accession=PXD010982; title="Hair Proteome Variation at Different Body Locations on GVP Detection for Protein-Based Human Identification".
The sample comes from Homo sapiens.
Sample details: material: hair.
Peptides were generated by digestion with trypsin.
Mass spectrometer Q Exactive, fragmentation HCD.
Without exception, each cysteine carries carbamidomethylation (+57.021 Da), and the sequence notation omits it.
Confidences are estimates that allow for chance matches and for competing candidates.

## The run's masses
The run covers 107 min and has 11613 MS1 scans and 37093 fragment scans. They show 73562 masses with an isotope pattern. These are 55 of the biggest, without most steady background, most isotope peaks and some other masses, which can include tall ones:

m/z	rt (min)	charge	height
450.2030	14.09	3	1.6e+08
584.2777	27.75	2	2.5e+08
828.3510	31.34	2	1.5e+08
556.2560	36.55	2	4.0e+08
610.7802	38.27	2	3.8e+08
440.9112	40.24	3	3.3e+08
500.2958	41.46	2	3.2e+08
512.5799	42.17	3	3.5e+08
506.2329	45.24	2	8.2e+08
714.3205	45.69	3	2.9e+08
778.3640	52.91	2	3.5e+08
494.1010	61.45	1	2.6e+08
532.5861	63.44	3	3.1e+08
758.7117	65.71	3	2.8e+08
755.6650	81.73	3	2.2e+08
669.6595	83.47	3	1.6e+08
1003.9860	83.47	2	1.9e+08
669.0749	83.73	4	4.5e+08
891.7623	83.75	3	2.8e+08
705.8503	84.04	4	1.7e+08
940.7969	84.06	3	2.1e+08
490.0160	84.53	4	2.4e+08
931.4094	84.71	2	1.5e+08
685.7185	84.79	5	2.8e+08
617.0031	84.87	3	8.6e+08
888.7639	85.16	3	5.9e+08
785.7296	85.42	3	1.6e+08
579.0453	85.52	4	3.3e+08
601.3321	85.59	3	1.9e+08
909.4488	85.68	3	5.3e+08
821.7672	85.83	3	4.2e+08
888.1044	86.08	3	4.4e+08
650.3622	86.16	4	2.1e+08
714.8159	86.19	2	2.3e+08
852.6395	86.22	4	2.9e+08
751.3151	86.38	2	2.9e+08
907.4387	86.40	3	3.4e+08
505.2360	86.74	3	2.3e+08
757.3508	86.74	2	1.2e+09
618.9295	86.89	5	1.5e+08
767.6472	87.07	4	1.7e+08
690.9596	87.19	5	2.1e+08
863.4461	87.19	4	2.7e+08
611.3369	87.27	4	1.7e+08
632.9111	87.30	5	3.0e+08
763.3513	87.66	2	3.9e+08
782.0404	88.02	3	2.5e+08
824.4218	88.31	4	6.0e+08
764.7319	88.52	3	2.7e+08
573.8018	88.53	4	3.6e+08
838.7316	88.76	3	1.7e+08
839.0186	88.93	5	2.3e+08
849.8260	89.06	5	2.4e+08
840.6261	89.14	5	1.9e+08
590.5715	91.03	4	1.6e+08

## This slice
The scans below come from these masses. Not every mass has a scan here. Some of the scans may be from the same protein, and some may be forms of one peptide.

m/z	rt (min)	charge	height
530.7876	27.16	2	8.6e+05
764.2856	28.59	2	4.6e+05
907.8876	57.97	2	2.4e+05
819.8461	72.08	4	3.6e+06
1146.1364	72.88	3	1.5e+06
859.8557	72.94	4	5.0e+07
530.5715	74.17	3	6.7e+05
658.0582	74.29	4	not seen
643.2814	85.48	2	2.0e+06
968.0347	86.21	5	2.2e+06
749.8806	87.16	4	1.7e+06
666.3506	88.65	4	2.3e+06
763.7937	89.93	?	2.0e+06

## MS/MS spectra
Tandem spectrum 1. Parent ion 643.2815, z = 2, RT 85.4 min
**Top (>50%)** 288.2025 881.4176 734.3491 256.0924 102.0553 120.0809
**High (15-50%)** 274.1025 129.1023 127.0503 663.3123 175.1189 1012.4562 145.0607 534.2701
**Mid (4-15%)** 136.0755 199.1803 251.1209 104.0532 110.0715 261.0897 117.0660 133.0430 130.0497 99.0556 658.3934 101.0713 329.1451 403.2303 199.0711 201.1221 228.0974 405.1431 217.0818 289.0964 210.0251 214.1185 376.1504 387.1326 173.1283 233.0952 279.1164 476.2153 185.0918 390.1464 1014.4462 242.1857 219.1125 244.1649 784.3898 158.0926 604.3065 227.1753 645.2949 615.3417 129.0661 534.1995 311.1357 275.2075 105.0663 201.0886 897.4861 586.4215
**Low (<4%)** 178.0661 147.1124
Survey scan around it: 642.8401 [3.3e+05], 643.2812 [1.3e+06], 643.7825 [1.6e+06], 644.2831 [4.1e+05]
Assignments:
175.1189  y1
288.2025  y2
403.2303  y3
534.2701  y4
663.3123  y5
734.3491  y6
881.4176  y7
1012.4562  y8
145.0607  b2
274.1025  b3
405.1431  b4
158.0926  y1-NH3
127.0503  b2-H2O
256.0924  b3-H2O
387.1326  b4-H2O
534.1995  b5-H2O
117.0660  a2
199.0711  SE-H2O internal
201.0886  AE internal
217.0818  SE internal
219.1125  FA internal
233.0952  EM-CO internal
251.1209  MF-CO internal
261.0897  EM internal
279.1164  MF internal
102.0553  Imm-E
104.0532  Imm-M
120.0809  Imm-F
ID: GSEMFAEMDLR
Reliability: confident, 99%
Not ruled out: none found
Protein: Lysozyme g-like protein 2 (LYG2, Q86SG7)

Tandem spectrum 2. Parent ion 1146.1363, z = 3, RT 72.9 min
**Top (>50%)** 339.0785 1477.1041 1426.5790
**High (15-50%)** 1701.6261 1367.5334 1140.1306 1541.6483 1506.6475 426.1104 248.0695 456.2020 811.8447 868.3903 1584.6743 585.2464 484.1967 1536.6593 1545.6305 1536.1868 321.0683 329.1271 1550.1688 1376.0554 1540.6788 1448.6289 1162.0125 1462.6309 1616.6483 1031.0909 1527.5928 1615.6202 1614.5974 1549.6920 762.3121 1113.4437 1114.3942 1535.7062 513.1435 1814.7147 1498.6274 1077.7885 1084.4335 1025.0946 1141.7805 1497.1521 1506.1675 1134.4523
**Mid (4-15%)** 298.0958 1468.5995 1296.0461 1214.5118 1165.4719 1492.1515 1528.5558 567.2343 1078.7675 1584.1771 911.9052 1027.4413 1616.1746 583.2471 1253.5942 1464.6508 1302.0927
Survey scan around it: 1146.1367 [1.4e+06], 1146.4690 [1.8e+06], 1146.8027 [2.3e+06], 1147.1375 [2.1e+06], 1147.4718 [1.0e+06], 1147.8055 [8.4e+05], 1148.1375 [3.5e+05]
Assignments:
339.0785  y2
426.1104  y3
513.1435  y4
1367.5334  y11
1614.5974  y13
1701.6261  y14
1814.7147  y15
1214.5118  y20²⁺
1296.0461  y21²⁺
1376.0554  y22²⁺
1426.5790  y23²⁺
1477.1041  y24²⁺
1545.6305  y25²⁺
484.1967  b4
585.2464  b5
583.2471  b9²⁺
762.3121  b12²⁺
811.8447  b13²⁺
868.3903  b14²⁺
911.9052  b15²⁺
1162.0125  b19²⁺
1462.6309  b24²⁺
321.0683  y2-H2O
1468.5995  y24-NH3²⁺
1616.6483  y26-H2O²⁺
329.1271  b3-H2O
567.2343  b5-H2O
1497.1521  b25-H2O²⁺
456.2020  a4
1140.1306  precursor-H2O³⁺
248.0695  SC internal
298.0958  CH internal
ID: VSCHTTCYRPTCVISSCPRPLCCASSCC
Reliability: confident, 99%
Not ruled out: none found
Protein: Keratin-associated protein 4-9 (KRTAP4-9, Q9BYQ8) (or a close relative)

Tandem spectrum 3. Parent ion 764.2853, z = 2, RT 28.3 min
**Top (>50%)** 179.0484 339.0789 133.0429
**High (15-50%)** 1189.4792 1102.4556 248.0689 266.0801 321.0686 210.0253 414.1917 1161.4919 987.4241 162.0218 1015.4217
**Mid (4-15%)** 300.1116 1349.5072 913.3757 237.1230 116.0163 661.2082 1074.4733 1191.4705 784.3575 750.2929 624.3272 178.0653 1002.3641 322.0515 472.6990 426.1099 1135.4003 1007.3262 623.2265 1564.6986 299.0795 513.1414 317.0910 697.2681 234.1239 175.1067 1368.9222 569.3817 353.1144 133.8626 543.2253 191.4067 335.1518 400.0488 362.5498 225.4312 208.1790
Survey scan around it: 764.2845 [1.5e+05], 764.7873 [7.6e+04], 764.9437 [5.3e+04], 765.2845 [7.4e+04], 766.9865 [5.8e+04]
Relative to scan 2, this peptide measures about 1908.83 Da lighter. The peaks in common include that scan's y2, y3 and y4.
Assignments:
179.0484  y1
339.0789  y2
426.1099  y3
513.1414  y4
414.1917  b3
624.3272  b5
784.3575  b6
472.6990  b7²⁺
1015.4217  b8
1102.4556  b9
1189.4792  b10
1349.5072  b11
321.0686  y2-H2O
543.2253  b9-NH3²⁺
133.0429  a1
987.4241  a8
1161.4919  a10
248.0689  SC internal
ID: CPRPLCCASSCC
Reliability: confident, 99%
Not ruled out: none found
Protein: Keratin-associated protein 4-9 (KRTAP4-9, Q9BYQ8) (or a close relative)

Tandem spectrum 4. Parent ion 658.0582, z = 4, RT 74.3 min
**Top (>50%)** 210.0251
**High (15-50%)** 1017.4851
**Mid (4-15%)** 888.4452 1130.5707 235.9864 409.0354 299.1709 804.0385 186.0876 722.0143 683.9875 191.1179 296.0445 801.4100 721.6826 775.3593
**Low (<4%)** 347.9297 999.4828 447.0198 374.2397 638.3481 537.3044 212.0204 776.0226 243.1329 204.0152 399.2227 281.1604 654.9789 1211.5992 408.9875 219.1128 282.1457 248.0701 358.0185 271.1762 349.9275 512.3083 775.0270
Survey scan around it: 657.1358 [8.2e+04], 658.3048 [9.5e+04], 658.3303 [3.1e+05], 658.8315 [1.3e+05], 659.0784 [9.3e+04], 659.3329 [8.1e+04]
Assignments: none made
ID: unassigned
Several fragments fit a peptide of similar m/z: NALESYTYNIK (2+, m/z 658.33): b2 186.0876, b3 299.1709, y3 374.2397, y4 537.3044, y5 638.3481, y6 801.4100, y7 888.4452, y8 1017.4851, y9 1130.5707

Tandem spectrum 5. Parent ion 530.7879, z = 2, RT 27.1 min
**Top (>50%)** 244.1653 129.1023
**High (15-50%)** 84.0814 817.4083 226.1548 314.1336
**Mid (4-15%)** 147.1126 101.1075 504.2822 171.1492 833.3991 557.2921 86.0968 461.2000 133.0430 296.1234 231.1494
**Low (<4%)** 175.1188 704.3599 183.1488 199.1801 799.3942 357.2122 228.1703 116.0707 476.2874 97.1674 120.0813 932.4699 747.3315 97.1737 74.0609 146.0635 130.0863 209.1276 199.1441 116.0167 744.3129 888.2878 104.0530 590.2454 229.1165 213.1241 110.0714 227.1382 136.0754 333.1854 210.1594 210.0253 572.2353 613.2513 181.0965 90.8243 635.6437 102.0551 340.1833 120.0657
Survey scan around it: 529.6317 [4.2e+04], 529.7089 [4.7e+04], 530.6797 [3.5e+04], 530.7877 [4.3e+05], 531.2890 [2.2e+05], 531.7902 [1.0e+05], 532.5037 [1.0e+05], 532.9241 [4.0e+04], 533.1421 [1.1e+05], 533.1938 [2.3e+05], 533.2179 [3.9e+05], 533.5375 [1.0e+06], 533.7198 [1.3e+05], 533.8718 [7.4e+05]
Assignments:
147.1126  y1
244.1653  y2
557.2921  y5
704.3599  y6
833.3991  y7
932.4699  y8
228.1703  b2
357.2122  b3
504.2822  b4
817.4083  b7
129.1023  y1-H2O
130.0863  y1-NH3
226.1548  y2-H2O
227.1382  y2-NH3
210.1594  b2-H2O
340.1833  b3-NH3
799.3942  b7-H2O
101.1075  a1
476.2874  a4
229.1165  VE internal
296.1234  PTD-H2O internal
314.1336  PTD internal
461.2000  FPTD internal
74.0609  Imm-T
84.0814  Imm-K-NH3
102.0551  Imm-E
120.0813  Imm-F
ID: KVEFPTDPK
Reliability: confident, 99%
Not ruled out: none found
Protein: Beta/gamma crystallin domain-containing protein 1 (CRYBG1, Q9Y4K1)

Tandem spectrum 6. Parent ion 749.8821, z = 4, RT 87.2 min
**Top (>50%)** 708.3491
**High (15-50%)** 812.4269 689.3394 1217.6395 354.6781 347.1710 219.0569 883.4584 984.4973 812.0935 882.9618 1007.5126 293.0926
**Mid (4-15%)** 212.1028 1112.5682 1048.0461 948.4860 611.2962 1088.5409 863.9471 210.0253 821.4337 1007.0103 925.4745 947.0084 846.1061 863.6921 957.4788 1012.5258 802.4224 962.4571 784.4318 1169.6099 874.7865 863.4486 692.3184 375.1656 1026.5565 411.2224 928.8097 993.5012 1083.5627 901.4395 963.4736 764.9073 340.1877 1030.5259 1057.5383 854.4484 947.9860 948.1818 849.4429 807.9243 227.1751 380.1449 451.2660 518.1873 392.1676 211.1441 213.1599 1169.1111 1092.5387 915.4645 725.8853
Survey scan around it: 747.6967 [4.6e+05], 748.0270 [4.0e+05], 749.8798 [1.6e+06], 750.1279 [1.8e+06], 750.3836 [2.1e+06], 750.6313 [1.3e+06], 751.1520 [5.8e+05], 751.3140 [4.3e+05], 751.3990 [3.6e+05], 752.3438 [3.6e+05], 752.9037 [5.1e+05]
Assignments:
957.4788  y16²⁺
1007.0103  y17²⁺
1088.5409  y18²⁺
708.3491  b5
354.6781  b5²⁺
821.4337  b6
411.2224  b6²⁺
984.4973  b7
1083.5627  b8
1092.5387  b17²⁺
874.7865  b21³⁺
925.4745  y16-CH4SO²⁺
948.4860  y16-H2O²⁺
1007.5126  y17²⁺ isotope
ID: AFFRWLYVAM(ox)LRMTEDHVLPELN(deam)K
Reliability: unlikely, 15%
Not ruled out: AFFRWLYVAMLRM(ox)TEDHVLPELN(deam)K [unlikely, 15%]
These differ only in where the modification sits.
Protein: Anaphase-promoting complex subunit 4 (ANAPC4, Q9UJX5), if the peptide is right

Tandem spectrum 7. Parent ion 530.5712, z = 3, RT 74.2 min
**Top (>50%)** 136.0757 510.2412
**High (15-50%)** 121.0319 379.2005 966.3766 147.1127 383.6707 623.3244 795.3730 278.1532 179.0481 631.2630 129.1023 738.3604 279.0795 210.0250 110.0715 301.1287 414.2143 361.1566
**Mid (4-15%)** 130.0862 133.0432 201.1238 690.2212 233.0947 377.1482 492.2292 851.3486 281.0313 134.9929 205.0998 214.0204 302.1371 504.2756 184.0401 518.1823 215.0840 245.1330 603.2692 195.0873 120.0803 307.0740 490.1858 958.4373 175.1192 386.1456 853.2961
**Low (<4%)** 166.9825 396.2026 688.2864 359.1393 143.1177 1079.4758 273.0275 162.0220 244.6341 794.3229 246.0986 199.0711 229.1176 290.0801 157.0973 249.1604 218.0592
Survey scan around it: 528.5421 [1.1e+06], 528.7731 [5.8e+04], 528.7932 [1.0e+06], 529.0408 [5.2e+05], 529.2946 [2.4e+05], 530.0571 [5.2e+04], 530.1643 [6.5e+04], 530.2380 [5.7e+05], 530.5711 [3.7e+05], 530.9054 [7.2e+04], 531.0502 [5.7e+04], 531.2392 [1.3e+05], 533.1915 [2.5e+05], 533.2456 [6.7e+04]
Assignments:
147.1127  y1
278.1532  y2
379.2005  y3
510.2412  y4
623.3244  y5
795.3730  y7
958.4373  y8
414.2143  b3
631.2630  b5
794.3229  b6
851.3486  b7
966.3766  b8
129.1023  y1-H2O
130.0862  y1-NH3
492.2292  y4-H2O
396.2026  b3-H2O
249.1604  a2
603.2692  a5
195.0873  HG internal
201.1238  DI-CO internal
205.0998  MT-CO internal
215.0840  MT-H2O internal
218.0592  GC internal
229.1176  DI internal
233.0947  MT internal
245.1330  IM internal
301.1287  YH internal
518.1823  YHGC internal
110.0715  Imm-H
133.0432  Imm-C(cam)
136.0757  Imm-Y
ID: LYHGCYGDIMTMK picked at isotope +1
Reliability: confident, 99%
Not ruled out: none found
Protein: Lysozyme g-like protein 2 (LYG2, Q86SG7)

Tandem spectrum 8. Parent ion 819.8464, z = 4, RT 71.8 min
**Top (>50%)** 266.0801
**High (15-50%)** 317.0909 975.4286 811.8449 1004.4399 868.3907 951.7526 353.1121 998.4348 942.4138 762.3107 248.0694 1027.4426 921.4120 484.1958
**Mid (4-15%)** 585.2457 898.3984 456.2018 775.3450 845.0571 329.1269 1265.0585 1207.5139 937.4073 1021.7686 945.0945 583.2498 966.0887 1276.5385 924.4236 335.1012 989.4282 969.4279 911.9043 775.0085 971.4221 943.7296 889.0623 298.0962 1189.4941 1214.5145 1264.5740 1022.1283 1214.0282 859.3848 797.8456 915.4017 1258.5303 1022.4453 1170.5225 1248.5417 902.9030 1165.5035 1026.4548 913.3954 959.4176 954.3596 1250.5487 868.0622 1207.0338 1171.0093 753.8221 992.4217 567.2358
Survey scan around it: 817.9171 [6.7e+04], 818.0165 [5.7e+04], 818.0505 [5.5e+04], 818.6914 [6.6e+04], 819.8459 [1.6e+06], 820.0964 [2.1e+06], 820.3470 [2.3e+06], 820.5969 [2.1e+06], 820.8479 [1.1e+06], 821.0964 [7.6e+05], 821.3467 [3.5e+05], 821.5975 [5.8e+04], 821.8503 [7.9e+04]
Against scan 2, the neutral mass is about 160.03 Da lighter. Recurring here: scan 2's b4, b5, b9²⁺, b12²⁺, b13²⁺, b14²⁺ and b15²⁺. Shifted by that mass: that scan's y3 to 266.0801 (y2 here), y4 to 353.1121 (y3 here), y11 to 1207.5139 (y10 here).
Assignments:
266.0801  y2
353.1121  y3
954.3596  y8
1207.5139  y10
484.1958  b4
585.2457  b5
1165.5035  b9
583.2498  b9²⁺
762.3107  b12²⁺
811.8449  b13²⁺
868.3907  b14²⁺
911.9043  b15²⁺
775.0085  b19³⁺
845.0571  b21³⁺
898.3984  b22³⁺
951.7526  b23³⁺
975.4286  b24³⁺
1004.4399  b25³⁺
248.0694  y2-H2O
335.1012  y3-H2O
1189.4941  y10-H2O
1207.0338  y20-H2O²⁺
329.1269  b3-H2O
567.2358  b5-H2O
859.3848  b14-H2O²⁺
902.9030  b15-H2O²⁺
456.2018  a4
298.0962  CH internal
775.3450  b19³⁺ isotope
ID: VSCHTTCYRPTCVISSCPRPLCCASSC
Reliability: confident, 99%
Not ruled out: none found
Protein: Keratin-associated protein 4-9 (KRTAP4-9, Q9BYQ8) (or a close relative)

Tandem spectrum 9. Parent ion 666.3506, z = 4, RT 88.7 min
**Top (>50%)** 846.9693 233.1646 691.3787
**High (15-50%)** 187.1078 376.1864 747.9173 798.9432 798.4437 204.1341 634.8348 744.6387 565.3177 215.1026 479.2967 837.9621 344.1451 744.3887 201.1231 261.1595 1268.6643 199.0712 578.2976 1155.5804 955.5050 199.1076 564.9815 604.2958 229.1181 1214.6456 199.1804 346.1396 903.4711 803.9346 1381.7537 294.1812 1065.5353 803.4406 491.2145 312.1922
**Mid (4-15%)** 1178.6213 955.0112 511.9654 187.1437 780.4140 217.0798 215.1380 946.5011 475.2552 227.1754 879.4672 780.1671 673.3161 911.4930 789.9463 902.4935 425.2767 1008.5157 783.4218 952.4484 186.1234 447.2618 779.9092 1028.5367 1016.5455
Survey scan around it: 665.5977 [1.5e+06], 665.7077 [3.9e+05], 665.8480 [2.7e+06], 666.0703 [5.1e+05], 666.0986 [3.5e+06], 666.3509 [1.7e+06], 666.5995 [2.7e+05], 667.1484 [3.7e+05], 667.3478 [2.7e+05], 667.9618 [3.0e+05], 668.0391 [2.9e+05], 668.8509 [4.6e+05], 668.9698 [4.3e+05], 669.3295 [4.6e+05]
Assignments:
204.1341  y2
479.2967  y4
879.4672  y7
1008.5157  y8
1155.5804  y9
578.2976  y9²⁺
1268.6643  y10
634.8348  y10²⁺
1381.7537  y11
691.3787  y11²⁺
747.9173  y12²⁺
798.4437  y13²⁺
846.9693  y14²⁺
564.9815  y14³⁺
911.4930  y15²⁺
955.0112  y16²⁺
1028.5367  y17²⁺
261.1595  b2
376.1864  b3
475.2552  b4
604.2958  b5
186.1234  y2-H2O
187.1078  y2-NH3
837.9621  y14-H2O²⁺
902.4935  y15-H2O²⁺
946.5011  y16-NH3²⁺
233.1646  a2
447.2618  a4
187.1437  TI-CO internal
199.0712  SE-H2O internal
199.1076  PT internal
199.1804  II-CO internal
201.1231  ID-CO internal
215.1026  DV internal
215.1380  TI internal
217.0798  SE internal
227.1754  II internal
229.1181  ID internal
294.1812  PTI-H2O internal
312.1922  PTI internal
344.1451  DVE internal
425.2767  PTII internal
491.2145  DVEF internal
565.3177  y14³⁺ isotope
798.9432  y13²⁺ isotope
955.5050  y16²⁺ isotope
ID: FIDVEFSEPTIILFEREDFKGK picked at isotope +3
Reliability: confident, 99%
Not ruled out: none found
Protein: Beta/gamma crystallin domain-containing protein 1 (CRYBG1, Q9Y4K1)

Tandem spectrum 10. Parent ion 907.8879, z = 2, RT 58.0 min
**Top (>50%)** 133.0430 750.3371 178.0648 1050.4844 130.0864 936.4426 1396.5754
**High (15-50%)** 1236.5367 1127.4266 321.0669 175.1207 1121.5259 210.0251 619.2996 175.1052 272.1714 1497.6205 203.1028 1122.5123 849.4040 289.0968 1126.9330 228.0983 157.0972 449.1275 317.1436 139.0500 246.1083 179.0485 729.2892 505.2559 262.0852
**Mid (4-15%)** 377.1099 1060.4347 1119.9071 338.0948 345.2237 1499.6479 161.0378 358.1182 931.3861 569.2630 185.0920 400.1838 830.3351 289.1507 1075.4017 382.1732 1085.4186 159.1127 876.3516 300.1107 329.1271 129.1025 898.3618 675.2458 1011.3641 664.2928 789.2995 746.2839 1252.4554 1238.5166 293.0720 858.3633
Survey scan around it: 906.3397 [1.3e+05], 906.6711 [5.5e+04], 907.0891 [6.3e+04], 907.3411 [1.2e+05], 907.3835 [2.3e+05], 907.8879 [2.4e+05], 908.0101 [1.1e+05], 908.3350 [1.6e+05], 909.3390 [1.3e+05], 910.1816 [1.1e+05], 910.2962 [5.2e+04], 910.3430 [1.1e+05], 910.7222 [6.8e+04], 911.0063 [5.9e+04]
Assignments:
175.1207  y1
345.2237  y3
505.2559  y4
619.2996  y5
750.3371  y6
849.4040  y7
936.4426  y8
1050.4844  y9
1121.5259  y10
1236.5367  y11
1396.5754  y12
1497.6205  y13
246.1083  b3
317.1436  b4
228.0983  b3-H2O
400.1838  b5-H2O
675.2458  b7-H2O
746.2839  b8-H2O
289.1507  a4
898.3618  precursor-H2O²⁺
262.0852  TC internal
377.1099  TCD internal
133.0430  Imm-C(cam)
ID: TSGATCDANSVMNCGIR picked at isotope +1
Reliability: confident, 99%
Not ruled out: none found
Protein: Lysozyme g-like protein 2 (LYG2, Q86SG7)

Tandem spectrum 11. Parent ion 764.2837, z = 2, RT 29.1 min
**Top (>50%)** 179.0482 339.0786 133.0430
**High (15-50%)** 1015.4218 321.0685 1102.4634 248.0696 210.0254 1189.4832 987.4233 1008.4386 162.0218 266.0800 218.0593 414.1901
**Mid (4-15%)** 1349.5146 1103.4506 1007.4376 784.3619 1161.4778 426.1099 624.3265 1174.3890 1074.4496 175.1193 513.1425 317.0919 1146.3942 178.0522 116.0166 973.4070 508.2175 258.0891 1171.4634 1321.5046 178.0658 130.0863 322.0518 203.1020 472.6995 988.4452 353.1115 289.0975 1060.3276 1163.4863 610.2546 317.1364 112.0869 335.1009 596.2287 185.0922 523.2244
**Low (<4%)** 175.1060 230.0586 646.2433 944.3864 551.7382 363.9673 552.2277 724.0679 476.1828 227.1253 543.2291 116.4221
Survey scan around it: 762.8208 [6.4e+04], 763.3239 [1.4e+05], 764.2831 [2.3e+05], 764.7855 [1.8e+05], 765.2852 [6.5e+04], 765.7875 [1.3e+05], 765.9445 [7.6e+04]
The same precursor as scan 3. Recurring here: that scan's b8, b9, b10, b11, y1, y2, y3 and y4.
Assignments:
179.0482  y1
339.0786  y2
426.1099  y3
513.1425  y4
258.0891  b2
414.1901  b3
624.3265  b5
784.3619  b6
944.3864  b7
472.6995  b7²⁺
1015.4218  b8
508.2175  b8²⁺
1102.4634  b9
551.7382  b9²⁺
1189.4832  b10
1349.5146  b11
321.0685  y2-H2O
543.2291  b9-NH3²⁺
1171.4634  b10-H2O
133.0430  a1
987.4233  a8
230.0586  SC-H2O internal
248.0696  SC internal
317.0919  SSC-H2O internal
335.1009  SSC internal
112.0869  Imm-R-NH3
ID: CPRPLCCASSCC
Reliability: confident, 99%
Not ruled out: none found
Protein: Keratin-associated protein 4-9 (KRTAP4-9, Q9BYQ8) (or a close relative)

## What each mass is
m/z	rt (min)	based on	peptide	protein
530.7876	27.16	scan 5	KVEFPTDPK	CRYBG1
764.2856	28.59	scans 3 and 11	CPRPLCCASSCC	KRTAP4-9 (or a close relative)
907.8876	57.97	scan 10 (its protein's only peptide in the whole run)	TSGATCDANSVMNCGIR picked at isotope +1	LYG2 (rests on one peptide)
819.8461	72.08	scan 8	VSCHTTCYRPTCVISSCPRPLCCASSC	KRTAP4-9 (or a close relative)
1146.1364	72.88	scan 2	VSCHTTCYRPTCVISSCPRPLCCASSCC	KRTAP4-9 (or a close relative)
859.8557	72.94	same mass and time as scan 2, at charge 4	VSCHTTCYRPTCVISSCPRPLCCASSCC	KRTAP4-9 (or a close relative)
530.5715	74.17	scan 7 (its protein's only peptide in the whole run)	LYHGCYGDIMTMK picked at isotope +1	LYG2 (rests on one peptide)
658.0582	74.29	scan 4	unknown	-
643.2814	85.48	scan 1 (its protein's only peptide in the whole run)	GSEMFAEMDLR	LYG2 (rests on one peptide)
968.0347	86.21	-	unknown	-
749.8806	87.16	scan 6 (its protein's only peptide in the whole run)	AFFRWLYVAM(ox)LRMTEDHVLPELN(deam)K (only a guess)	ANAPC4, if the peptide is right (rests on one peptide)
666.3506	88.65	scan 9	FIDVEFSEPTIILFEREDFKGK picked at isotope +3	CRYBG1
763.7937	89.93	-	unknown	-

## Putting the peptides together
- Scans 1, 7 and 10: 3 peptides of Lysozyme g-like protein 2 (LYG2, Q86SG7). These scans cover residues 35-75 of its 212 residues.
- Scans 2, 3, 8 and 11: 3 peptides of Keratin-associated protein 4-9 (KRTAP4-9, Q9BYQ8). These scans cover residues 183-210 of its 210 residues. Each could also come from a close relative.
- Scans 5 and 9: 2 peptides of Beta/gamma crystallin domain-containing protein 1 (CRYBG1, Q9Y4K1). These scans cover residues 1619-1627 and 1902-1923 of its 2131 residues.